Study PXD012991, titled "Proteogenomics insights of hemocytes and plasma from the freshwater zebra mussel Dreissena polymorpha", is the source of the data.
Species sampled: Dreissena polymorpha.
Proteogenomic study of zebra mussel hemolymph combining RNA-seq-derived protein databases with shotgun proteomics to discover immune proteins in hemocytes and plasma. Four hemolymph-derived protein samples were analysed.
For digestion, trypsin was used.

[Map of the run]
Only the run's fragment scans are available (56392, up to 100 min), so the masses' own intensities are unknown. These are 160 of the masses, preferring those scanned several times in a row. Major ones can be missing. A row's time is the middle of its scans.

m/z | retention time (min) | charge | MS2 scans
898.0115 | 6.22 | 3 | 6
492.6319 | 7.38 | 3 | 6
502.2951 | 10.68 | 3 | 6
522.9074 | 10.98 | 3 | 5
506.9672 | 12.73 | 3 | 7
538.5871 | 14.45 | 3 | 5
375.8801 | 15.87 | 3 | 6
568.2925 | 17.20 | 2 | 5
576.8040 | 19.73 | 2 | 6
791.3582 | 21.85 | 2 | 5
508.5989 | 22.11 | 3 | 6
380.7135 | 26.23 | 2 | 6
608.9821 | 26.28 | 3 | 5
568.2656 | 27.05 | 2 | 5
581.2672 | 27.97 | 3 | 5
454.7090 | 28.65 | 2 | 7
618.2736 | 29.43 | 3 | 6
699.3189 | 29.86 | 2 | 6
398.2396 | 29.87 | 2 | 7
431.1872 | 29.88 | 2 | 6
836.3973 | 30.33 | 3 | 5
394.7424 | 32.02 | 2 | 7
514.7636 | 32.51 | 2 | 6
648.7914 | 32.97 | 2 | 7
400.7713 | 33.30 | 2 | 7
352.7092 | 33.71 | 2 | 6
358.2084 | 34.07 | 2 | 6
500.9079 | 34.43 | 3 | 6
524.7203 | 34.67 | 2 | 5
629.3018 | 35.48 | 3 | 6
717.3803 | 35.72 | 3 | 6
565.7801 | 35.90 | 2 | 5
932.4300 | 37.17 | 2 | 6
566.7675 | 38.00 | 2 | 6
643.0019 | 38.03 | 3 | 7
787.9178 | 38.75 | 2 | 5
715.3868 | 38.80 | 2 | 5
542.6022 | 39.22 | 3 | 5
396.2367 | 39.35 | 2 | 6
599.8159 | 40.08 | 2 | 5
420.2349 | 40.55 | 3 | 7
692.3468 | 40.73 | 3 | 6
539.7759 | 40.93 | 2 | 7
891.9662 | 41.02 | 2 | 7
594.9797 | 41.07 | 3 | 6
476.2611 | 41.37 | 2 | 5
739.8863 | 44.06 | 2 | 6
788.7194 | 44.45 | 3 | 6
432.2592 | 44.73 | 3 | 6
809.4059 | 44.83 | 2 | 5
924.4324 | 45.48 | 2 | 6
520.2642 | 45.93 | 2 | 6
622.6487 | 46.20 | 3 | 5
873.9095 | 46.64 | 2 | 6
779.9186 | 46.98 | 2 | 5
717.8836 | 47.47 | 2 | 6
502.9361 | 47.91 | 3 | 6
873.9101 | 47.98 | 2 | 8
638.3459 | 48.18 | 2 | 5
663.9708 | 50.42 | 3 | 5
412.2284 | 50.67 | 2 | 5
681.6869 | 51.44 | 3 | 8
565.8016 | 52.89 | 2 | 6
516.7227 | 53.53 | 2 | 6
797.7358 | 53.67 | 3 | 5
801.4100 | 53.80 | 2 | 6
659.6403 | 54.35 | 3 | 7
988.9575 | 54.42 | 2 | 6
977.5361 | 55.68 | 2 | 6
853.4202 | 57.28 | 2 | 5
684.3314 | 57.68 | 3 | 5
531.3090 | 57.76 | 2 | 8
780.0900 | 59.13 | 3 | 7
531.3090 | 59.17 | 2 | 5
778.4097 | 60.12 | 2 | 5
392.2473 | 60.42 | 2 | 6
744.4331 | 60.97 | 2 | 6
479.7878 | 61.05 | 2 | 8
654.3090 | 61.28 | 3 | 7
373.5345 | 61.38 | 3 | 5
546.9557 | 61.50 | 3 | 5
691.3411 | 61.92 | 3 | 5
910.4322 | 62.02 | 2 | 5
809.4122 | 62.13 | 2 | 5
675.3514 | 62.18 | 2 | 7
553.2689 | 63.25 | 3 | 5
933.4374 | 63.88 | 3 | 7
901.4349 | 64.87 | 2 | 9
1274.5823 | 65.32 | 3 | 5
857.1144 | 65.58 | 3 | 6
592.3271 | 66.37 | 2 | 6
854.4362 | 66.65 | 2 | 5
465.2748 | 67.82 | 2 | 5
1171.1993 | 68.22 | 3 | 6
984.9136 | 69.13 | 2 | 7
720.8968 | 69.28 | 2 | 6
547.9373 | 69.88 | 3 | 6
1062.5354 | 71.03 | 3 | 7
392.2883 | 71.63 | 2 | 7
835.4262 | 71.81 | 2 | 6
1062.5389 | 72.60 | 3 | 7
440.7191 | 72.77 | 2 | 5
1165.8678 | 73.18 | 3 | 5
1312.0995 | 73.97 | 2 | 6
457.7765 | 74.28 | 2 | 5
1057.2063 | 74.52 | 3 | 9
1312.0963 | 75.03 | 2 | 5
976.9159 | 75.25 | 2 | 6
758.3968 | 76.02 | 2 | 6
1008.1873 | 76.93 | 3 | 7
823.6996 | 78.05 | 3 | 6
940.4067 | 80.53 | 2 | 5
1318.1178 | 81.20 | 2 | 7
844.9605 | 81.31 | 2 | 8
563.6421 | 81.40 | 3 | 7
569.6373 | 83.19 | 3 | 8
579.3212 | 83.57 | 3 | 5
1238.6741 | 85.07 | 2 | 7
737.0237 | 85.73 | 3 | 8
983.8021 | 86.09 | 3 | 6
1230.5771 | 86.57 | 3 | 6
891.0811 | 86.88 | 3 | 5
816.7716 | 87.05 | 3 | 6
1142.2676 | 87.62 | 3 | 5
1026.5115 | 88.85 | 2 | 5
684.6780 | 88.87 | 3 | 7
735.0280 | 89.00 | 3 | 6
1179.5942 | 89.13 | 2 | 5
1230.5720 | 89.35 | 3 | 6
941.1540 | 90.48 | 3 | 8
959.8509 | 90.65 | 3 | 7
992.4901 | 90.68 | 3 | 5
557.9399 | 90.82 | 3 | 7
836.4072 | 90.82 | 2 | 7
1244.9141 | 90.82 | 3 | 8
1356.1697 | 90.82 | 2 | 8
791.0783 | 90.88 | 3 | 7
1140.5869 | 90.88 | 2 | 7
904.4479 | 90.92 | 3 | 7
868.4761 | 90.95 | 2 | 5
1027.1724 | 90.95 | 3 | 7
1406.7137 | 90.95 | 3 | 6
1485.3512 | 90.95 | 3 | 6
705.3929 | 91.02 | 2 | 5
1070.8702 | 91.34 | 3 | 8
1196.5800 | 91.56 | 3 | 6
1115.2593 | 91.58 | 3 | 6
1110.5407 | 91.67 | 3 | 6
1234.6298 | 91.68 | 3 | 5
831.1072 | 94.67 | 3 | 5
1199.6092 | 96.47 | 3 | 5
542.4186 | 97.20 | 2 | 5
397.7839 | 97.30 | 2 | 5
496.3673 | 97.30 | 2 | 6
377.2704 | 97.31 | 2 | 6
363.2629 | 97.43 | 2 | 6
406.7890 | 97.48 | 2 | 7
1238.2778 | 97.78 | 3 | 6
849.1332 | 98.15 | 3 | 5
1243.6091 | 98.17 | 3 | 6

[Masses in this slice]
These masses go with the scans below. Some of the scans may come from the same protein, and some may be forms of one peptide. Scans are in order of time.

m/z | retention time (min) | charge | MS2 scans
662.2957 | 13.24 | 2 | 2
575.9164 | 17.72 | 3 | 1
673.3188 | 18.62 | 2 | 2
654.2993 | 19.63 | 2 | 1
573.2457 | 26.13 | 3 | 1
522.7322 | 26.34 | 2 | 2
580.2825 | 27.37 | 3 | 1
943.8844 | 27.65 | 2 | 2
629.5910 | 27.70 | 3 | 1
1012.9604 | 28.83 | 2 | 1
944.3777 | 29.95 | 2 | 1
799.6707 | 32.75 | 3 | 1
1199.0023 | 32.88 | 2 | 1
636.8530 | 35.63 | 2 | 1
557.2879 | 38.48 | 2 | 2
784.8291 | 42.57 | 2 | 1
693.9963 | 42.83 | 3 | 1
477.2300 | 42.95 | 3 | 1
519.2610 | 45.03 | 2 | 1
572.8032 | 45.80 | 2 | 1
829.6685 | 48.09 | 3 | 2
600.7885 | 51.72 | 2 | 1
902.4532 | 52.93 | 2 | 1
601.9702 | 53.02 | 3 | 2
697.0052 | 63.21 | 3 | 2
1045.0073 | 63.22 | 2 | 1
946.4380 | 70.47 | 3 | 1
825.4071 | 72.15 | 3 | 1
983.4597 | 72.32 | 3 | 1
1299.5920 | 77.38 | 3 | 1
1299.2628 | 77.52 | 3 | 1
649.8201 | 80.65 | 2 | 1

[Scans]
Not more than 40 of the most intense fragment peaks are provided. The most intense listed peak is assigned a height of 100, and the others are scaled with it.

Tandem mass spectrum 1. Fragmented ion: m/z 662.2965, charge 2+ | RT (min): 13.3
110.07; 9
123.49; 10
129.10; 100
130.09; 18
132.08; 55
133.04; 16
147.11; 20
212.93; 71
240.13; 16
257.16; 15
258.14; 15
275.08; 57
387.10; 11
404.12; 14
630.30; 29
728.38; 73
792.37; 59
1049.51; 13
Top hit: NC(+57.02)EKPM(+15.99)C(+57.02)LQK [90%]
Peak assignments: 147.11 = y1; 792.37 = y6; 1049.51 = y8; 275.08 = b2; 404.12 = b3; 129.10 = y1-H2O; 130.09 = y1-NH3; 257.16 = y2-H2O; 258.14 = y2-NH3; 728.38 = y6-CH4SO; 387.10 = b3-NH3; 630.30 = precursor-CH4SO 2+; 133.04 = imm C(cam)

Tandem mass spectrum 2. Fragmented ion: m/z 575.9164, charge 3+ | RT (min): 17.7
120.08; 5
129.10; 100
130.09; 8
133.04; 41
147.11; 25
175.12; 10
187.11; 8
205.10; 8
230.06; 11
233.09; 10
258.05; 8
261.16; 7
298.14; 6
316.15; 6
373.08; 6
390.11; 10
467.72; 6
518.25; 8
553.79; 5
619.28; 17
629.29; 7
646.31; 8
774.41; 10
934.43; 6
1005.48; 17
Top hit: C(+57.02)NDVTMAC(+57.02)KQEQNK [99%]
Peak assignments: 147.11 = y1; 261.16 = y2; 518.25 = y4; 646.31 = y5; 774.41 = y6; 934.43 = y7; 467.72 = y7 2+; 1005.48 = y8; 619.28 = y10 2+; 390.11 = b3; 129.10 = y1-H2O; 130.09 = y1-NH3; 629.29 = y5-NH3; 258.05 = b2-NH3; 373.08 = b3-NH3; 133.04 = a1; 205.10 = int(TM-CO); 233.09 = int(TM)

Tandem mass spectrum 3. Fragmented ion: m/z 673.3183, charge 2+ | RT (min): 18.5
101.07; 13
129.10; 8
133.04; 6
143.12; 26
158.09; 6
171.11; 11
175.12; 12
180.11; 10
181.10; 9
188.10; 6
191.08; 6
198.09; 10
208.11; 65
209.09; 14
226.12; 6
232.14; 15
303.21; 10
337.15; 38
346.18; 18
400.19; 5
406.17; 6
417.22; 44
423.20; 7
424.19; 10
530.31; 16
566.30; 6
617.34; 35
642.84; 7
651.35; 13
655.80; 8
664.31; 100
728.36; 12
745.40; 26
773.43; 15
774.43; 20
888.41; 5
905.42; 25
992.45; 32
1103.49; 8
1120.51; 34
Top hit: QPQSC(+57.02)QSIANGR [99%]
Peak assignments: 175.12 = y1; 232.14 = y2; 346.18 = y3; 417.22 = y4; 530.31 = y5; 617.34 = y6; 745.40 = y7; 905.42 = y8; 992.45 = y9; 1120.51 = y10; 226.12 = b2; 158.09 = y1-NH3; 400.19 = y4-NH3; 728.36 = y7-NH3; 888.41 = y8-NH3; 1103.49 = y10-NH3; 208.11 = b2-H2O; 209.09 = b2-NH3; 337.15 = b3-NH3; 423.20 = b4-H2O; 424.19 = b4-NH3; 101.07 = a1; 664.31 = precursor-H2O 2+; 133.04 = imm C(cam)

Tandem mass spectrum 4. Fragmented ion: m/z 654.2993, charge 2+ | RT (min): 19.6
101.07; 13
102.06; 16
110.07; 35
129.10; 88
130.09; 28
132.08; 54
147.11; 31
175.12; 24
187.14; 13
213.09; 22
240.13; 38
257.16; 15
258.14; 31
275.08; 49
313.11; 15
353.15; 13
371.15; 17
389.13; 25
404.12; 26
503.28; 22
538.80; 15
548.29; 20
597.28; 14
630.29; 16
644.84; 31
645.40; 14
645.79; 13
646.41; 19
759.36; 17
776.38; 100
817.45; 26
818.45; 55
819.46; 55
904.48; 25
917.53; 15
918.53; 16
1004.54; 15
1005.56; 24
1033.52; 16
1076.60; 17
Against scan 1, this peptide measures about 15.99 Da lighter. Shared peaks include that scan's b2, b3 and y1. Moved by the same mass: that scan's y6 to 776.38, y8 to 1033.52.
Top hit: NC(+57.02)EKPMC(+57.02)LQK [99%]
Peak assignments: 147.11 = y1; 548.29 = y4; 776.38 = y6; 904.48 = y7; 1033.52 = y8; 597.28 = y9 2+; 275.08 = b2; 404.12 = b3; 129.10 = y1-H2O; 130.09 = y1-NH3; 257.16 = y2-H2O; 258.14 = y2-NH3; 759.36 = y6-NH3; 645.79 = precursor-NH3 2+; 101.07 = imm Q; 102.06 = imm E

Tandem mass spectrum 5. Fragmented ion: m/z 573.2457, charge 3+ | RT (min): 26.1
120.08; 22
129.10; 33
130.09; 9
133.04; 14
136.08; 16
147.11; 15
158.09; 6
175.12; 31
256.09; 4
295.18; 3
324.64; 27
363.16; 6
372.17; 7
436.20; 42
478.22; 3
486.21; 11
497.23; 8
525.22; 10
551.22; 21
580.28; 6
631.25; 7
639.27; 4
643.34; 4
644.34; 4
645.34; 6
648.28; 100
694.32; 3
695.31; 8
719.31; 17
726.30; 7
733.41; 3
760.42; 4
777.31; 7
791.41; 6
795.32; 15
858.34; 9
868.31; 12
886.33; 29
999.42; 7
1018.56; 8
Top hit: GGC(+57.02)LHGGSC(+57.02)IAPDTC(+57.02)R [99%]
Peak assignments: 175.12 = y1; 436.20 = y3; 551.22 = y4; 648.28 = y5; 324.64 = y5 2+; 719.31 = y6; 525.22 = b5; 639.27 = b7; 726.30 = b8; 886.33 = b9; 999.42 = b10; 158.09 = y1-NH3; 631.25 = y5-NH3; 868.31 = b9-H2O; 497.23 = a5; 133.04 = imm C(cam)

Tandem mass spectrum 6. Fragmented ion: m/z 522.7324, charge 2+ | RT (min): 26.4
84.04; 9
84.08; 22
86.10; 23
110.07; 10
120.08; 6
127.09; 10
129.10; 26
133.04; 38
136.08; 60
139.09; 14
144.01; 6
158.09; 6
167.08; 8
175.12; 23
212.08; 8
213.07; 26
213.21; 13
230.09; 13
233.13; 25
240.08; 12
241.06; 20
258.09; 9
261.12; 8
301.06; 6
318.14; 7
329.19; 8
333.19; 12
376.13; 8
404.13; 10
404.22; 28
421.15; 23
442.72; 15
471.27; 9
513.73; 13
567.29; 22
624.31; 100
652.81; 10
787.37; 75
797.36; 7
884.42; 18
Top hit: C(+57.02)PYGYAGTR [99%]
Peak assignments: 175.12 = y1; 333.19 = y3; 404.22 = y4; 567.29 = y5; 624.31 = y6; 787.37 = y7; 884.42 = y8; 442.72 = y8 2+; 258.09 = b2; 421.15 = b3; 158.09 = y1-NH3; 240.08 = b2-H2O; 133.04 = a1; 230.09 = a2; 513.73 = precursor-H2O 2+; 233.13 = int(PY-CO); 261.12 = int(PY); 318.14 = int(PYG); 136.08 = imm Y

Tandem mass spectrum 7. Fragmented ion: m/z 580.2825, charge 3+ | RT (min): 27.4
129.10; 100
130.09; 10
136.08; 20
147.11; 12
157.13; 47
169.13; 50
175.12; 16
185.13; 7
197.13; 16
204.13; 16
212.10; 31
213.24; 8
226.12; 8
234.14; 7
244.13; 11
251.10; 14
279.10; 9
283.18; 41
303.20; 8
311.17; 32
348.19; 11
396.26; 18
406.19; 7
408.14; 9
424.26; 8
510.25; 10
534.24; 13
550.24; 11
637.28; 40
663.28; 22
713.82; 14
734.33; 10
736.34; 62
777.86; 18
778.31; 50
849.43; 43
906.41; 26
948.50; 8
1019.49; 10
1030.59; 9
Top hit: AIKDYELKDEQC(+57.02)AR [90%]
Peak assignments: 175.12 = y1; 406.19 = y3; 534.24 = y4; 663.28 = y5; 778.31 = y6; 906.41 = y7; 1019.49 = y8; 510.25 = y8 2+; 713.82 = y11 2+; 777.86 = y12 2+; 185.13 = b2; 157.13 = a2; 408.14 = int(DYE); 136.08 = imm Y

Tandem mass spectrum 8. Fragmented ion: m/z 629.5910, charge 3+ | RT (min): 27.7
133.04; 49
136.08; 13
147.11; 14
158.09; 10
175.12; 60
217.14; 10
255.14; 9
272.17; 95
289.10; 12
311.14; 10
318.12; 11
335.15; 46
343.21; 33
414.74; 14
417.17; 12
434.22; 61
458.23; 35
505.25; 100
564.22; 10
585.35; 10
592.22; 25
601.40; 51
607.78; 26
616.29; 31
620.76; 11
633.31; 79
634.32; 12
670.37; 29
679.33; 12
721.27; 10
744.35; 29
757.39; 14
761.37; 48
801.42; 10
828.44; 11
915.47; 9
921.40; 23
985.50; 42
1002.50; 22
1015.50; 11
Top hit: C(+57.02)PNGYEGTSC(+57.02)QQAVC(+57.02)R [99%]
Peak assignments: 175.12 = y1; 335.15 = y2; 434.22 = y3; 505.25 = y4; 633.31 = y5; 761.37 = y6; 921.40 = y7; 592.22 = b5; 721.27 = b6; 158.09 = y1-NH3; 318.12 = y2-NH3; 616.29 = y5-NH3; 744.35 = y6-NH3; 133.04 = a1; 564.22 = a5; 289.10 = int(C(+57.02)Q); 136.08 = imm Y

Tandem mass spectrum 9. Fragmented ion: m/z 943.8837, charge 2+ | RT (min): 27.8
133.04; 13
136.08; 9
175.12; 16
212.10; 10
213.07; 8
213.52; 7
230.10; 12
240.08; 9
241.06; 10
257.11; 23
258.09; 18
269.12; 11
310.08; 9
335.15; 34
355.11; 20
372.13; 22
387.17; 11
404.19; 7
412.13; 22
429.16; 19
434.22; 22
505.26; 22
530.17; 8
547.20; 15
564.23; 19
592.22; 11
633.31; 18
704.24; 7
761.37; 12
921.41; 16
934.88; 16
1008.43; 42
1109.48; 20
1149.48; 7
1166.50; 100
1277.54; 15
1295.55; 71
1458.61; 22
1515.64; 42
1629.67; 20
Same neutral mass as scan 8, in a different charge state and at about the same time. Shared peaks include that scan's b5, y1, y2, y3, y4, y5, y6 and y7.
Top hit: C(+57.02)PNGYEGTSC(+57.02)QQAVC(+57.02)R [99%]
Peak assignments: 175.12 = y1; 335.15 = y2; 434.22 = y3; 505.26 = y4; 633.31 = y5; 761.37 = y6; 921.41 = y7; 1008.43 = y8; 1109.48 = y9; 1166.50 = y10; 1295.55 = y11; 1458.61 = y12; 1515.64 = y13; 1629.67 = y14; 258.09 = b2; 372.13 = b3; 429.16 = b4; 592.22 = b5; 1149.48 = y10-NH3; 1277.54 = y11-H2O; 240.08 = b2-H2O; 355.11 = b3-NH3; 412.13 = b4-NH3; 704.24 = b6-NH3; 133.04 = a1; 230.10 = a2; 564.23 = a5; 934.88 = precursor-H2O 2+; 212.10 = int(PN); 269.12 = int(PNG); 136.08 = imm Y

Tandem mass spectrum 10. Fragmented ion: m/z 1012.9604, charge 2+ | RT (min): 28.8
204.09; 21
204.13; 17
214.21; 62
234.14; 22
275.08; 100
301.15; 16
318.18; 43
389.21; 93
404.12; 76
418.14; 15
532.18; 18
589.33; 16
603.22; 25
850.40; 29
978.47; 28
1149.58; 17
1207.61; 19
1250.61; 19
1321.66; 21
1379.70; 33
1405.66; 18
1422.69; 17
Top hit: NC(+57.02)EQATATK(+43.01)QC(+57.02)TSIANGK [90%]
Peak assignments: 204.13 = y2; 318.18 = y3; 389.21 = y4; 589.33 = y6; 850.40 = y8; 978.47 = y9; 1149.58 = y10; 1250.61 = y11; 1321.66 = y12; 1422.69 = y13; 275.08 = b2; 404.12 = b3; 532.18 = b4; 603.22 = b5; 301.15 = y3-NH3; 1405.66 = y13-NH3

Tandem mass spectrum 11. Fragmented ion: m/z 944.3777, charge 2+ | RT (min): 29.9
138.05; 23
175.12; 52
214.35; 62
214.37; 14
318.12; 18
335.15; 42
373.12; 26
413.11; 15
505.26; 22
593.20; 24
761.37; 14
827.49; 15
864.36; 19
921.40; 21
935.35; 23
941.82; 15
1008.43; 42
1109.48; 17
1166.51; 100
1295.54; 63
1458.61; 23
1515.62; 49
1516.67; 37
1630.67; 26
Compared with scan 9, the neutral mass is about 0.99 Da heavier. The peaks in common include that scan's y6, y7, y8, y9, y10, y11, y12 and y13. Shifted by that mass: scan 9's b3 to 373.12, b5 to 593.20, y14 to 1630.67.
Top hit: C(+57.02)PN(+0.98)GYEGTSC(+57.02)QQAVC(+57.02)R [98%]
Peak assignments: 175.12 = y1; 335.15 = y2; 505.26 = y4; 761.37 = y6; 921.40 = y7; 1008.43 = y8; 1109.48 = y9; 1166.51 = y10; 1295.54 = y11; 1458.61 = y12; 1515.62 = y13; 1630.67 = y14; 864.36 = y15 2+; 373.12 = b3; 593.20 = b5; 318.12 = y2-NH3; 413.11 = b4-NH3; 935.35 = precursor-H2O 2+

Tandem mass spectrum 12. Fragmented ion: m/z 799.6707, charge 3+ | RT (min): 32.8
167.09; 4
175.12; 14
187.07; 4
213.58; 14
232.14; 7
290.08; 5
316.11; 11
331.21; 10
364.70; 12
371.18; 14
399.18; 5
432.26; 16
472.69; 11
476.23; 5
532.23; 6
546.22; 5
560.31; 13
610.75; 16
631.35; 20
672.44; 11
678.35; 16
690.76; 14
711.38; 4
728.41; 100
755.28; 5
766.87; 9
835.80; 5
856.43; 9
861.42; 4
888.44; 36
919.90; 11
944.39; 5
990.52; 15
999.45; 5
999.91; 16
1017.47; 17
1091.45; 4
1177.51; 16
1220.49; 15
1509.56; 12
Top hit: FGGHC(+57.02)NRDFEC(+57.02)EC(+57.02)PAQTVGR [99%]
Peak assignments: 175.12 = y1; 232.14 = y2; 331.21 = y3; 432.26 = y4; 560.31 = y5; 631.35 = y6; 728.41 = y7; 364.70 = y7 2+; 888.44 = y8; 1017.47 = y9; 1177.51 = y10; 919.90 = y15 2+; 999.91 = y16 2+; 399.18 = b4; 944.39 = b8; 472.69 = b8 2+; 1091.45 = b9; 546.22 = b9 2+; 1220.49 = b10; 610.75 = b10 2+; 690.76 = b11 2+; 1509.56 = b12; 755.28 = b12 2+; 711.38 = y7-NH3; 371.18 = a4; 290.08 = int(EC(+57.02))

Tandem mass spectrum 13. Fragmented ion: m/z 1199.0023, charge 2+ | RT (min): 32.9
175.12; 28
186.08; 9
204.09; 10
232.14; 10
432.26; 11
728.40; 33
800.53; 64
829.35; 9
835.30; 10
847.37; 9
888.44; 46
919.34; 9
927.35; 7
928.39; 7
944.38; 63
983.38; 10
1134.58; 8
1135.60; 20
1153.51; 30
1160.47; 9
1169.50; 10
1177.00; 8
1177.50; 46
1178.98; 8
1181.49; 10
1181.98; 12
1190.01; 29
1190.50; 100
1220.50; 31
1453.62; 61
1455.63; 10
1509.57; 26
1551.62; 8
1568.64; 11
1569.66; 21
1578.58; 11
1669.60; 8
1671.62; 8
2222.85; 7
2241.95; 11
Same neutral mass as scan 12, in a different charge state and at about the same time. Recurring here: scan 12's b10, b12, y1, y2, y4, y7, y8 and y10.
Top hit: FGGHC(+57.02)NRDFEC(+57.02)EC(+57.02)PAQTVGR [90%]
Peak assignments: 175.12 = y1; 232.14 = y2; 432.26 = y4; 728.40 = y7; 888.44 = y8; 1177.50 = y10; 1453.62 = y12; 1568.64 = y13; 829.35 = b7; 944.38 = b8; 1220.50 = b10; 1509.57 = b12; 1669.60 = b13; 835.30 = b13 2+; 919.34 = b15 2+; 983.38 = b16 2+; 2222.85 = b19; 1160.47 = y10-NH3; 1551.62 = y13-NH3; 927.35 = b8-NH3; 1190.01 = precursor-H2O 2+; 1190.50 = precursor-NH3 2+

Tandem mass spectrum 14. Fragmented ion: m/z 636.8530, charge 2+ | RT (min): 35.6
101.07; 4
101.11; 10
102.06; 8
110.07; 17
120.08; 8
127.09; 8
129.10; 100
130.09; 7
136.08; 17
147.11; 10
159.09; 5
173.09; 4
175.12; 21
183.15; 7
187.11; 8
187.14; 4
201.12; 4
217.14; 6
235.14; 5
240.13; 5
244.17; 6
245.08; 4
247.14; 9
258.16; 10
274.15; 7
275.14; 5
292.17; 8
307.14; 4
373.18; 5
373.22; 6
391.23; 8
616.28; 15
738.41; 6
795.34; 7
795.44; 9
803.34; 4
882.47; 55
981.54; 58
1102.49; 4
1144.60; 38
Top hit: KYVSGSSLYIR [99%]
Peak assignments: 175.12 = y1; 738.41 = y6; 795.44 = y7; 882.47 = y8; 981.54 = y9; 1144.60 = y10; 292.17 = b2; 391.23 = b3; 274.15 = b2-H2O; 275.14 = b2-NH3; 373.22 = b3-H2O; 101.11 = a1; 187.11 = int(VS); 201.12 = int(SL); 136.08 = imm Y

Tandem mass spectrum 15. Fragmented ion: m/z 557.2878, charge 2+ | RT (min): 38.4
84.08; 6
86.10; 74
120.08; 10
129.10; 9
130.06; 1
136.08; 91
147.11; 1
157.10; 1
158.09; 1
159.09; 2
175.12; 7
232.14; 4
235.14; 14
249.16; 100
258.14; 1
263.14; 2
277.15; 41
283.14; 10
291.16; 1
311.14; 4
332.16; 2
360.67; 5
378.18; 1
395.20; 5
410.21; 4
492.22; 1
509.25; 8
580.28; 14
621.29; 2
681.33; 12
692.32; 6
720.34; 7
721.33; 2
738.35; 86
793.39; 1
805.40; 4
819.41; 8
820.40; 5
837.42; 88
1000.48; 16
Top hit: IYVGTANYGR [99%]
Peak assignments: 175.12 = y1; 232.14 = y2; 395.20 = y3; 509.25 = y4; 580.28 = y5; 681.33 = y6; 738.35 = y7; 837.42 = y8; 1000.48 = y9; 277.15 = b2; 158.09 = y1-NH3; 378.18 = y3-NH3; 492.22 = y4-NH3; 332.16 = y6-H2O 2+; 720.34 = y7-H2O; 721.33 = y7-NH3; 360.67 = y7-H2O 2+; 819.41 = y8-H2O; 820.40 = y8-NH3; 410.21 = y8-H2O 2+; 249.16 = a2; 129.10 = int(VG-CO); 157.10 = int(VG); 235.14 = int(YV-CO); 258.14 = int(VGT); 263.14 = int(YV); 86.10 = imm L/I; 136.08 = imm Y

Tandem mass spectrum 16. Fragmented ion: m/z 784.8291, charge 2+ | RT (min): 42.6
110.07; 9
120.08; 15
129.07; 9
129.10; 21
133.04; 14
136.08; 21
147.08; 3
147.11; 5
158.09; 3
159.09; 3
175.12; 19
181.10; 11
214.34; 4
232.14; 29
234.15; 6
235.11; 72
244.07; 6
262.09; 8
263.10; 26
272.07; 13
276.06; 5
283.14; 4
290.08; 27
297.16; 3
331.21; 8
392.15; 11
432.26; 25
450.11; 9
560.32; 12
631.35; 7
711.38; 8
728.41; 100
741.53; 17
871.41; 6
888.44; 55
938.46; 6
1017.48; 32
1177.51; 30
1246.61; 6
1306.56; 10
Against scan 13, this peptide measures about 828.35 Da lighter. Recurring here: that scan's y1, y2, y4, y7, y8 and y10. Shifted by that mass: that scan's b10 to 392.15 (b3 here).
Top hit: DFEC(+57.02)EC(+57.02)PAQTVGR [99%]
Peak assignments: 175.12 = y1; 232.14 = y2; 331.21 = y3; 432.26 = y4; 560.32 = y5; 631.35 = y6; 728.41 = y7; 888.44 = y8; 1017.48 = y9; 1177.51 = y10; 1306.56 = y11; 263.10 = b2; 392.15 = b3; 158.09 = y1-NH3; 711.38 = y7-NH3; 871.41 = y8-NH3; 235.11 = a2; 262.09 = int(EC(+57.02)-CO); 272.07 = int(EC(+57.02)-H2O); 290.08 = int(EC(+57.02)); 297.16 = int(PAQ); 450.11 = int(C(+57.02)EC(+57.02)); 120.08 = imm F; 133.04 = imm C(cam)

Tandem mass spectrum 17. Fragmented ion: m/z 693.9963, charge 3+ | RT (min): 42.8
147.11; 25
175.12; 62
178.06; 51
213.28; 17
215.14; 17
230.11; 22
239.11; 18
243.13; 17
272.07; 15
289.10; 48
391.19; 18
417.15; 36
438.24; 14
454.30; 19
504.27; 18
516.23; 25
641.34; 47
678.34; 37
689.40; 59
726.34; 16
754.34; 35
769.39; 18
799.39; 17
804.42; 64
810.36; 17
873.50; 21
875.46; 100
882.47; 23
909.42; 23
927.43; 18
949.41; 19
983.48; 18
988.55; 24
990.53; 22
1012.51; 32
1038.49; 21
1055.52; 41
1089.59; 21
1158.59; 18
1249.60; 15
Top hit: C(+57.02)QQVIDSC(+57.02)TIAN(+0.98)GKITDR [99%]
Peak assignments: 175.12 = y1; 391.19 = y3; 504.27 = y4; 689.40 = y6; 804.42 = y7; 875.46 = y8; 438.24 = y8 2+; 988.55 = y9; 1089.59 = y10; 1249.60 = y11; 726.34 = y13 2+; 289.10 = b2; 417.15 = b3; 516.23 = b4; 272.07 = b2-NH3; 215.14 = int(TI)

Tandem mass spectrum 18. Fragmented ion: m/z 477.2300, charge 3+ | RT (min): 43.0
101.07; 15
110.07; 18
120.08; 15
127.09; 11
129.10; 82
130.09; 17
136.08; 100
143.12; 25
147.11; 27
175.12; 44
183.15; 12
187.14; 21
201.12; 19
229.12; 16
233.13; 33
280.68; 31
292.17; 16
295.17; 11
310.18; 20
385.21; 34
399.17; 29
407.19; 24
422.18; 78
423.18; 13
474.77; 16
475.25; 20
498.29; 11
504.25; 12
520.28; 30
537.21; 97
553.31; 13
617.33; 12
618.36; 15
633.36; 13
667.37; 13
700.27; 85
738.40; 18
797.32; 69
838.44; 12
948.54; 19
Top hit: YKDILPYDSC(+57.02)R [98%]
Peak assignments: 175.12 = y1; 422.18 = y3; 537.21 = y4; 700.27 = y5; 797.32 = y6; 399.17 = y6 2+; 292.17 = b2; 407.19 = b3; 520.28 = b4; 633.36 = b5; 201.12 = int(DI-CO); 229.12 = int(DI); 136.08 = imm Y

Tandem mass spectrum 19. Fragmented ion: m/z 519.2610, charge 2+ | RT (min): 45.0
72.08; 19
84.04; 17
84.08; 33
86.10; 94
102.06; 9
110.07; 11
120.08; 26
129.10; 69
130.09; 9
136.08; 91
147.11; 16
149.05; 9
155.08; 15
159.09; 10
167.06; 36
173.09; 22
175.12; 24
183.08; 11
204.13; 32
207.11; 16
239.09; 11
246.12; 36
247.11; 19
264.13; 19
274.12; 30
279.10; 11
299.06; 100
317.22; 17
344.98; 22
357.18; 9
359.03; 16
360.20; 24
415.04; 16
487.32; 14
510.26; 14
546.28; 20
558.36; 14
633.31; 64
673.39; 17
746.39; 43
Top hit: QYISWANR [99%]
Peak assignments: 175.12 = y1; 360.20 = y3; 546.28 = y4; 633.31 = y5; 746.39 = y6; 274.12 = b2-H2O; 264.13 = a2; 510.26 = precursor-H2O 2+; 84.04 = imm Q-NH3; 86.10 = imm L/I; 136.08 = imm Y; 159.09 = imm W

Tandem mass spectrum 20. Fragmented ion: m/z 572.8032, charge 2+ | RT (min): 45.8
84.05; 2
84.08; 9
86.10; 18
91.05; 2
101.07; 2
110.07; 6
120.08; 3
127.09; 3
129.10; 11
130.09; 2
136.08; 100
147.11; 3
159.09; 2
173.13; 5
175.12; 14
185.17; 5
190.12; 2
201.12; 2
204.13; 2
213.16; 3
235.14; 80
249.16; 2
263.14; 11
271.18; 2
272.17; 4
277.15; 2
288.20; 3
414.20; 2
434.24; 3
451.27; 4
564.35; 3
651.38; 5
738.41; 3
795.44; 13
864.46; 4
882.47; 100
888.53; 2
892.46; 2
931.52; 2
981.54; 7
Relative to scan 14, the neutral mass is about 128.10 Da lighter. Shared peaks include that scan's y1, y6, y7, y8 and y9. Moved by the same mass: that scan's b3 to 263.14 (b2 here).
Top hit: YVSGSSLYIR [99%]
Peak assignments: 175.12 = y1; 288.20 = y2; 451.27 = y3; 564.35 = y4; 651.38 = y5; 738.41 = y6; 795.44 = y7; 882.47 = y8; 981.54 = y9; 263.14 = b2; 271.18 = y2-NH3; 434.24 = y3-NH3; 864.46 = y8-H2O; 235.14 = a2; 173.13 = int(SL-CO); 201.12 = int(SL); 249.16 = int(LY-CO); 277.15 = int(LY); 86.10 = imm L/I; 136.08 = imm Y

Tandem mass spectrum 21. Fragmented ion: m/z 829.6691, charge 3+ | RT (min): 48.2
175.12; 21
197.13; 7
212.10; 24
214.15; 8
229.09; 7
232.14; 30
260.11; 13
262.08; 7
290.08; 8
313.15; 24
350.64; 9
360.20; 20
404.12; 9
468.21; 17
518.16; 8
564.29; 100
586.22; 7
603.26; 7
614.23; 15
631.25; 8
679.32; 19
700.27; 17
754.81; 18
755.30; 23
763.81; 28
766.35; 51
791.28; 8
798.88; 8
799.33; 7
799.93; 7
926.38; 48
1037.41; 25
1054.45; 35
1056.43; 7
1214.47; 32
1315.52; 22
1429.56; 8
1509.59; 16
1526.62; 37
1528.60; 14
Top hit: C(+57.02)ENGGLC(+57.02)VAPNTC(+57.02)QC(+57.02)SDGFQGR [99%]
Peak assignments: 175.12 = y1; 232.14 = y2; 360.20 = y3; 564.29 = y5; 679.32 = y6; 766.35 = y7; 926.38 = y8; 1054.45 = y9; 1214.47 = y10; 1315.52 = y11; 1429.56 = y12; 1526.62 = y13; 763.81 = y13 2+; 799.33 = y14 2+; 290.08 = b2; 404.12 = b3; 518.16 = b5; 631.25 = b6; 791.28 = b7; 1037.41 = y9-NH3; 1509.59 = y13-NH3; 754.81 = y13-H2O 2+; 755.30 = y13-NH3 2+; 614.23 = b6-NH3; 262.08 = a2; 212.10 = int(PN); 229.09 = int(NGG); 260.11 = int(C(+57.02)V); 313.15 = int(PNT)

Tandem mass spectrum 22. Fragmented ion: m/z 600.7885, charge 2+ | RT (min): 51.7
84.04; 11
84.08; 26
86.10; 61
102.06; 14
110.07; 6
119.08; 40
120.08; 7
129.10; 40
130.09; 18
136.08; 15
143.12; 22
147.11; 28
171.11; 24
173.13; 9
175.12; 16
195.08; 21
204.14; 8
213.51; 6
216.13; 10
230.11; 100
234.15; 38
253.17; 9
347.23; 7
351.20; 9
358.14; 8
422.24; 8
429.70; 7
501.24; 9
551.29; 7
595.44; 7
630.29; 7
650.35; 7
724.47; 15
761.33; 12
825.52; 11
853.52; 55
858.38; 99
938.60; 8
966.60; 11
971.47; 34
Top hit: TQLPMEYYR [99%]
Peak assignments: 175.12 = y1; 501.24 = y3; 630.29 = y4; 761.33 = y5; 858.38 = y6; 429.70 = y6 2+; 971.47 = y7; 230.11 = b2; 422.24 = b4-H2O; 84.04 = imm E-H2O; 86.10 = imm L/I; 102.06 = imm E; 136.08 = imm Y

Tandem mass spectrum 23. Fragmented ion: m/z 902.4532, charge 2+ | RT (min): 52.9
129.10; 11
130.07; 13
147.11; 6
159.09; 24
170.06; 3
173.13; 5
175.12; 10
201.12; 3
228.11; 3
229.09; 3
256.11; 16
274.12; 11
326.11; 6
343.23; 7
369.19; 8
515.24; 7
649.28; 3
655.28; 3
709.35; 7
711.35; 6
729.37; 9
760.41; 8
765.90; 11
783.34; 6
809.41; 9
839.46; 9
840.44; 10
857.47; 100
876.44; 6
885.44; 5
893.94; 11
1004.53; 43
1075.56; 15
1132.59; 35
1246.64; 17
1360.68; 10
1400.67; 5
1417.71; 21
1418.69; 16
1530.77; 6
Top hit: WSLGNNGAFPTC(+57.02)RPVK [99%]
Peak assignments: 147.11 = y1; 343.23 = y3; 760.41 = y6; 857.47 = y7; 1004.53 = y8; 1075.56 = y9; 1132.59 = y10; 1246.64 = y11; 1360.68 = y12; 1417.71 = y13; 709.35 = y13 2+; 1530.77 = y14; 765.90 = y14 2+; 809.41 = y15 2+; 274.12 = b2; 129.10 = y1-H2O; 839.46 = y7-H2O; 840.44 = y7-NH3; 1400.67 = y13-NH3; 256.11 = b2-H2O; 369.19 = b3-H2O; 655.28 = b6-NH3; 783.34 = b8-NH3; 893.94 = precursor-NH3 2+; 173.13 = int(SL-CO); 201.12 = int(SL); 229.09 = int(NN); 515.24 = int(PTC(+57.02)R); 159.09 = imm W

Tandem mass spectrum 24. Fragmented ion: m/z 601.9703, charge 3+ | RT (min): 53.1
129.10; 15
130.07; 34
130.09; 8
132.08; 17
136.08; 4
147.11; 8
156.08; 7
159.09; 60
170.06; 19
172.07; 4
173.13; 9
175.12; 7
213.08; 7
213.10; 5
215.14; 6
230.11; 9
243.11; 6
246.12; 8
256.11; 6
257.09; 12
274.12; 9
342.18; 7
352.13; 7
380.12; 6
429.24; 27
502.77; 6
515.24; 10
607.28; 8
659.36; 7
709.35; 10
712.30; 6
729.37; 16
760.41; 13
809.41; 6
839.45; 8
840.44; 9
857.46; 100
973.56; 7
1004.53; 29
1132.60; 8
Same neutral mass as scan 23, in a different charge state and at about the same time. Recurring here: scan 23's b2, y1, y6, y7, y8, y10, y13 2+ and y15 2+.
Top hit: WSLGNNGAFPTC(+57.02)RPVK [99%]
Peak assignments: 147.11 = y1; 659.36 = y5; 760.41 = y6; 857.46 = y7; 429.24 = y7 2+; 1004.53 = y8; 502.77 = y8 2+; 1132.60 = y10; 709.35 = y13 2+; 809.41 = y15 2+; 274.12 = b2; 129.10 = y1-H2O; 130.09 = y1-NH3; 839.45 = y7-H2O; 840.44 = y7-NH3; 256.11 = b2-H2O; 712.30 = b7-NH3; 246.12 = a2; 172.07 = int(GN); 243.11 = int(NGA); 515.24 = int(PTC(+57.02)R); 159.09 = imm W

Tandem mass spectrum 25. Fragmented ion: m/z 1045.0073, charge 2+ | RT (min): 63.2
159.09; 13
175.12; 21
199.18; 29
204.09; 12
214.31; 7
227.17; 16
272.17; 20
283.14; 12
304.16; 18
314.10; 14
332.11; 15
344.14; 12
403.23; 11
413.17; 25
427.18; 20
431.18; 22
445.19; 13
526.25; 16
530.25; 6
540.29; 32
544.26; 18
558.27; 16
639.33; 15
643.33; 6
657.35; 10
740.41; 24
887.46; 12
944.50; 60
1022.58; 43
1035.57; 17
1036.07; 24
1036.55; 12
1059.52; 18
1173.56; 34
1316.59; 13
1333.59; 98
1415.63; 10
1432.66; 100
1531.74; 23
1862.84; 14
Top hit: IIDDTVVC(+57.02)NDGFSLHVER [99%]
Peak assignments: 175.12 = y1; 304.16 = y2; 403.23 = y3; 540.29 = y4; 740.41 = y6; 887.46 = y7; 944.50 = y8; 1059.52 = y9; 1173.56 = y10; 1333.59 = y11; 1432.66 = y12; 1531.74 = y13; 1862.84 = y16; 227.17 = b2; 558.27 = b5; 657.35 = b6; 1415.63 = y12-NH3; 639.33 = b6-H2O; 199.18 = a2; 314.10 = int(DDT-H2O); 332.11 = int(DDT); 344.14 = int(IDD); 431.18 = int(DDTV); 445.19 = int(IDDT)

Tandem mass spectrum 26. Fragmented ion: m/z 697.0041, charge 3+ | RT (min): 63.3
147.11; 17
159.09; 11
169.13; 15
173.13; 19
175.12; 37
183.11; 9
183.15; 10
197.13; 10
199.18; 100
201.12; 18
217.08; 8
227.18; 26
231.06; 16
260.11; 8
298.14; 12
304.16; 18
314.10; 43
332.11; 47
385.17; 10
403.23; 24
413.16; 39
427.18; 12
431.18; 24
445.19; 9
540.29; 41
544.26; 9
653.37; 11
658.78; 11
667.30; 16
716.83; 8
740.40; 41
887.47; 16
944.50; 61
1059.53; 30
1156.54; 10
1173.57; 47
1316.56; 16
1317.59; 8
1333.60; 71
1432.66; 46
Same neutral mass as scan 25, at another charge and at about the same time. The peaks in common include that scan's y4, y6, y7, y8, y9, y10, y11 and y12.
Top hit: IIDDTVVC(+57.02)NDGFSLHVER [99%]
Peak assignments: 175.12 = y1; 304.16 = y2; 403.23 = y3; 540.29 = y4; 653.37 = y5; 740.40 = y6; 887.47 = y7; 944.50 = y8; 1059.53 = y9; 1173.57 = y10; 1333.60 = y11; 667.30 = y11 2+; 1432.66 = y12; 716.83 = y12 2+; 227.18 = b2; 1156.54 = y10-NH3; 1316.56 = y11-NH3; 658.78 = y11-NH3 2+; 199.18 = a2; 173.13 = int(TV-CO); 183.11 = int(TV-H2O); 201.12 = int(TV); 217.08 = int(DT); 231.06 = int(DD); 260.11 = int(VC(+57.02)); 314.10 = int(DDT-H2O); 332.11 = int(DDT); 431.18 = int(DDTV); 445.19 = int(IDDT)

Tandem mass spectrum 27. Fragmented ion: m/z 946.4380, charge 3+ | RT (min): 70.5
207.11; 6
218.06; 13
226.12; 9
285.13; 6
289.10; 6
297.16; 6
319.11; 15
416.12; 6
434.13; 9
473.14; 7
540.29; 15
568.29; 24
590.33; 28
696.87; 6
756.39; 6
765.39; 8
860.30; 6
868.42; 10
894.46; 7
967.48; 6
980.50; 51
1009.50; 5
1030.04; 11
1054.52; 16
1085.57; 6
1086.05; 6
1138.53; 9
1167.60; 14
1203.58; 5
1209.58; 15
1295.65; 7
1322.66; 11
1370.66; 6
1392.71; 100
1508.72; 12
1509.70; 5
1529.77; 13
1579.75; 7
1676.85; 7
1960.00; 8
Top hit: C(+57.02)GTDGC(+57.02)QVPSVFHPQLSVYDISSQR [99%]
Peak assignments: 590.33 = y5; 868.42 = y7; 967.48 = y8; 1054.52 = y9; 1167.60 = y10; 1295.65 = y11; 1392.71 = y12; 696.87 = y12 2+; 1529.77 = y13; 765.39 = y13 2+; 1676.85 = y14; 1960.00 = y17; 980.50 = y17 2+; 1030.04 = y18 2+; 218.06 = b2; 319.11 = b3; 434.13 = b4; 756.39 = y13-H2O 2+; 416.12 = b4-H2O; 473.14 = b5-H2O; 860.30 = b8-H2O; 226.12 = int(PQ); 285.13 = int(FH); 289.10 = int(C(+57.02)Q); 568.29 = int(PSVFH)

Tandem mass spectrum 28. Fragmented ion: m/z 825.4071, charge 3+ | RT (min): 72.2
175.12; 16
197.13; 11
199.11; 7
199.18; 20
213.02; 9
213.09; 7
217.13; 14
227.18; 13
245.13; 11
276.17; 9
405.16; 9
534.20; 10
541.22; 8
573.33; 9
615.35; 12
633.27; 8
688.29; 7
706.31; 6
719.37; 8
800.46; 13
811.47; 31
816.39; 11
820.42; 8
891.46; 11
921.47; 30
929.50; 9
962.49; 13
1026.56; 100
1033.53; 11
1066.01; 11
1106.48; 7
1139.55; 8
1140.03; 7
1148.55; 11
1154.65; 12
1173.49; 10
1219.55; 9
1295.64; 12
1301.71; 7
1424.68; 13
Top hit: VPFC(+57.02)EPEGGAEFKPENLGEVLR [90%]
Peak assignments: 175.12 = y1; 573.33 = y5; 800.46 = y7; 929.50 = y8; 1026.56 = y9; 1154.65 = y10; 1301.71 = y11; 921.47 = y17 2+; 1066.01 = y19 2+; 1139.55 = y20 2+; 197.13 = b2; 633.27 = b5; 1173.49 = b11; 217.13 = int(PF-CO); 245.13 = int(PF); 276.17 = int(FK); 405.16 = int(PFC(+57.02)); 534.20 = int(PFC(+57.02)E); 541.22 = int(PEGGAE)

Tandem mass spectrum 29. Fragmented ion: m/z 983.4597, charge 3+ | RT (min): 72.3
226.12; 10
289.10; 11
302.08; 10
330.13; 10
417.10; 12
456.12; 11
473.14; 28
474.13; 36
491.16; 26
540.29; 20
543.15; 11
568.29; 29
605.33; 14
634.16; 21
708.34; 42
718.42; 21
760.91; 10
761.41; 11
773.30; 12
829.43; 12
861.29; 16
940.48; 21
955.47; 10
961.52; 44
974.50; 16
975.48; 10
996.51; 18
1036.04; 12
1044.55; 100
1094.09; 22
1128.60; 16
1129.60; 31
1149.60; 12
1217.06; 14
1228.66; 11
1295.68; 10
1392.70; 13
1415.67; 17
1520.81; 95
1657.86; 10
Top hit: C(+39.99)GTDGC(+57.02)QVPSVFHPQLSVYDISSQRK [40%]
Peak assignments: 605.33 = y5; 718.42 = y6; 996.51 = y8; 1295.68 = y11; 1520.81 = y13; 760.91 = y13 2+; 1657.86 = y14; 829.43 = y14 2+; 1044.55 = y18 2+; 1094.09 = y19 2+; 302.08 = b3; 417.10 = b4; 474.13 = b5; 634.16 = b6; 861.29 = b8; 1036.04 = y18-NH3 2+; 1149.60 = y20-NH3 2+; 456.12 = b5-H2O; 226.12 = int(PQ); 289.10 = int(C(+57.02)Q); 568.29 = int(PSVFH); 761.41 = y13 2+ isotope

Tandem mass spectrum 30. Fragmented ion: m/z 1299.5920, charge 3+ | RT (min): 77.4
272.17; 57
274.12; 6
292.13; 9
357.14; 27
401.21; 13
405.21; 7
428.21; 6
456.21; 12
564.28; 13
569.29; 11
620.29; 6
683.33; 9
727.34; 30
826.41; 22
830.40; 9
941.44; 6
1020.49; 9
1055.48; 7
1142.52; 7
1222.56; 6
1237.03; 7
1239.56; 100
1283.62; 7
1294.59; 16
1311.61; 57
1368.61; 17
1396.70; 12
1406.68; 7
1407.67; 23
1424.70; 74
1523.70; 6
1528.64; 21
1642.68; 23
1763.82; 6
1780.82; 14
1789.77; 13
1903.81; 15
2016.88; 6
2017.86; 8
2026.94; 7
Top hit: QYISWANRYEIPSGDVLNFNC(+57.02)EPSNDVYYEPR isolated at M+1 [60%]; else QYISWANRYEIPSGDVLN(+0.98)FNC(+57.02)EPSNDVYYEPR [20%]
Peak assignments (first sequence): 272.17 = y2; 401.21 = y3; 564.28 = y4; 727.34 = y5; 826.41 = y6; 941.44 = y7; 1055.48 = y8; 1142.52 = y9; 1239.56 = y10; 620.29 = y10 2+; 1368.61 = y11; 1528.64 = y12; 1642.68 = y13; 1789.77 = y14; 1903.81 = y15; 2016.88 = y16; 292.13 = b2; 405.21 = b3; 1311.61 = b10; 1424.70 = b11; 1780.82 = b15; 274.12 = b2-H2O; 1294.59 = b10-NH3; 1406.68 = b11-H2O; 1407.67 = b11-NH3; 1763.82 = b15-NH3; 1283.62 = a10; 1396.70 = a11; 357.14 = int(PSGD); 456.21 = int(PSGDV); 569.29 = int(PSGDVL)

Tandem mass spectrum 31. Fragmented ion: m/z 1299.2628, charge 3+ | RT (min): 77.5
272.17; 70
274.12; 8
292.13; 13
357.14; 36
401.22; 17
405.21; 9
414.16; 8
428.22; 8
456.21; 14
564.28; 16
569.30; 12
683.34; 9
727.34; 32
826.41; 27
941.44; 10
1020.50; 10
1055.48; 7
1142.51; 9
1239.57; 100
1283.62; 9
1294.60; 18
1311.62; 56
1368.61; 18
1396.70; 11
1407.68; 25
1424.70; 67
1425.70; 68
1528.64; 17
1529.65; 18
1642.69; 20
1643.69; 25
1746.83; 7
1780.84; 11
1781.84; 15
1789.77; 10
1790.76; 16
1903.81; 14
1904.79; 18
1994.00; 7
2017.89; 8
Top hit: QYISWANRYEIPSGDVLNFNC(+57.02)EPSNDVYYEPR [99%]
Peak assignments: 272.17 = y2; 401.22 = y3; 564.28 = y4; 727.34 = y5; 826.41 = y6; 941.44 = y7; 1055.48 = y8; 1142.51 = y9; 1239.57 = y10; 1368.61 = y11; 1528.64 = y12; 1642.69 = y13; 1789.77 = y14; 1903.81 = y15; 292.13 = b2; 405.21 = b3; 1311.62 = b10; 1424.70 = b11; 1780.84 = b15; 274.12 = b2-H2O; 1294.60 = b10-NH3; 1407.68 = b11-NH3; 1283.62 = a10; 1396.70 = a11; 357.14 = int(PSGD); 414.16 = int(PSND); 456.21 = int(PSGDV); 569.30 = int(PSGDVL); 1425.70 = b11 isotope; 1529.65 = y12 isotope; 1643.69 = y13 isotope; 1781.84 = b15 isotope; 1790.76 = y14 isotope

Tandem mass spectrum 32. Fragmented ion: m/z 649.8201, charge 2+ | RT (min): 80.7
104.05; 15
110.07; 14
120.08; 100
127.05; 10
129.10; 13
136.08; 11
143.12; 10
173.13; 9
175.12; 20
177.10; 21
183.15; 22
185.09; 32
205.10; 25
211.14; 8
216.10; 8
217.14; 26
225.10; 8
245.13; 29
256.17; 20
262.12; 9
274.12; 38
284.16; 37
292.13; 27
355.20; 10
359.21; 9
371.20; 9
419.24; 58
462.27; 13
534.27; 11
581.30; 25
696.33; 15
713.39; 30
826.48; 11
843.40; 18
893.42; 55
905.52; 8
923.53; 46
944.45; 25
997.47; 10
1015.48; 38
Top hit: (+42.01)-AAVATFDFTSAR [99%]
Peak assignments: 175.12 = y1; 581.30 = y5; 696.33 = y6; 843.40 = y7; 944.45 = y8; 1015.48 = y9; 185.09 = b2; 284.16 = b3; 355.20 = b4; 997.47 = y9-H2O; 256.17 = a3; 120.08 = imm F

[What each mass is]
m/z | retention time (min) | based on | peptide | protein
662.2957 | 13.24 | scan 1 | NC(+57.02)EKPM(+15.99)C(+57.02)LQK | EGF-like domain-containing protein (A0A9D4J7Z3)
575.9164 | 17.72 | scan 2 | C(+57.02)NDVTMAC(+57.02)KQEQNK | EGF-like domain-containing protein (A0A9D4J7Z3)
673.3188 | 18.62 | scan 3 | QPQSC(+57.02)QSIANGR | EGF-like domain-containing protein (A0A9D4J7Z3)
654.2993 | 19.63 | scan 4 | NC(+57.02)EKPMC(+57.02)LQK | EGF-like domain-containing protein (A0A9D4J7Z3)
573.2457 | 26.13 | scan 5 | GGC(+57.02)LHGGSC(+57.02)IAPDTC(+57.02)R | EGF-like domain-containing protein (A0A9D4J7Z3)
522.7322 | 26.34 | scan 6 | C(+57.02)PYGYAGTR | EGF-like domain-containing protein (A0A9D4J7Z3)
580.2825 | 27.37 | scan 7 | AIKDYELKDEQC(+57.02)AR | Transmembrane 9 superfamily member (A0A9D4CU10)
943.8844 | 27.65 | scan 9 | C(+57.02)PNGYEGTSC(+57.02)QQAVC(+57.02)R | EGF-like domain-containing protein (A0A9D4J7Z3)
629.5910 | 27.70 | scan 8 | C(+57.02)PNGYEGTSC(+57.02)QQAVC(+57.02)R | EGF-like domain-containing protein (A0A9D4J7Z3)
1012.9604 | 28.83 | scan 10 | NC(+57.02)EQATATK(+43.01)QC(+57.02)TSIANGK | EGF-like domain-containing protein (A0A9D4J7Z3)
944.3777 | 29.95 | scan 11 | C(+57.02)PN(+0.98)GYEGTSC(+57.02)QQAVC(+57.02)R | EGF-like domain-containing protein (A0A9D4J7Z3)
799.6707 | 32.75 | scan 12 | FGGHC(+57.02)NRDFEC(+57.02)EC(+57.02)PAQTVGR | EGF-like domain-containing protein (A0A9D4J7Z3)
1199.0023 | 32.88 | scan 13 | FGGHC(+57.02)NRDFEC(+57.02)EC(+57.02)PAQTVGR | EGF-like domain-containing protein (A0A9D4J7Z3)
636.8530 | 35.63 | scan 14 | KYVSGSSLYIR | EGF-like domain-containing protein (A0A9D4J7Z3)
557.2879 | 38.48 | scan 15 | IYVGTANYGR | SUEL-type lectin domain-containing protein (A0A9D4QNP7)
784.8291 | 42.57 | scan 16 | DFEC(+57.02)EC(+57.02)PAQTVGR | EGF-like domain-containing protein (A0A9D4J7Z3)
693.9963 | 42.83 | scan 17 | C(+57.02)QQVIDSC(+57.02)TIAN(+0.98)GKITDR | EGF-like domain-containing protein (A0A9D4J7Z3)
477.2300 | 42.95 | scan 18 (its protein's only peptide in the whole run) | YKDILPYDSC(+57.02)R | protein-tyrosine-phosphatase (A0A9D4K107) (rests on one peptide)
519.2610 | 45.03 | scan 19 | QYISWANR | EGF-like domain-containing protein (A0A9D4J7Z3)
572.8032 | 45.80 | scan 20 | YVSGSSLYIR | EGF-like domain-containing protein (A0A9D4J7Z3)
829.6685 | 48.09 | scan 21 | C(+57.02)ENGGLC(+57.02)VAPNTC(+57.02)QC(+57.02)SDGFQGR | EGF-like domain-containing protein (A0A9D4J7Z3)
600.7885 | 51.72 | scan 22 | TQLPMEYYR | Transmembrane 9 superfamily member (A0A9D4CU10)
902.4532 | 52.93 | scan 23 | WSLGNNGAFPTC(+57.02)RPVK | EGF-like domain-containing protein (A0A9D4J7Z3)
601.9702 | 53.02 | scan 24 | WSLGNNGAFPTC(+57.02)RPVK | EGF-like domain-containing protein (A0A9D4J7Z3)
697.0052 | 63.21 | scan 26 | IIDDTVVC(+57.02)NDGFSLHVER | a variant or close relative of EGF-like domain-containing protein (A0A9D4J7Z3)
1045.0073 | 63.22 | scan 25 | IIDDTVVC(+57.02)NDGFSLHVER | a variant or close relative of EGF-like domain-containing protein (A0A9D4J7Z3)
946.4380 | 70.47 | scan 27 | C(+57.02)GTDGC(+57.02)QVPSVFHPQLSVYDISSQR | EGF-like domain-containing protein (A0A9D4J7Z3)
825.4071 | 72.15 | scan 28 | VPFC(+57.02)EPEGGAEFKPENLGEVLR | Transmembrane 9 superfamily member (A0A9D4CU10)
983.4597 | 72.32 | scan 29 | C(+39.99)GTDGC(+57.02)QVPSVFHPQLSVYDISSQRK (only a guess) | EGF-like domain-containing protein (A0A9D4J7Z3), if the peptide is right
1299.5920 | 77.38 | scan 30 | QYISWANRYEIPSGDVLNFNC(+57.02)EPSNDVYYEPR isolated at M+1 (uncertain) | EGF-like domain-containing protein (A0A9D4J7Z3), if the peptide is right
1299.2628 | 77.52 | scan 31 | QYISWANRYEIPSGDVLNFNC(+57.02)EPSNDVYYEPR | EGF-like domain-containing protein (A0A9D4J7Z3)
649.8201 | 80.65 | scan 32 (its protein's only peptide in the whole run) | (+42.01)-AAVATFDFTSAR | Death domain-containing protein (A0A9D3Y7S0) (rests on one peptide)

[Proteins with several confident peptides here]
- Scans 1, 2, 3, 4, 5, 6, 8, 9, 10, 11, 12, 13, 14, 16, 17, 19, 20, 21, 23, 24, 25, 26, 27 and 31: 18 peptides of EGF-like domain-containing protein (DPMN_152491, A0A9D4J7Z3) or of its close relatives. Scans 29 and 30 may belong here too.
- Scans 7, 22 and 28: 3 peptides of Transmembrane 9 superfamily member (DPMN_057215, A0A9D4CU10). These scans cover residues 48-78 and 199-212 of its 280 residues.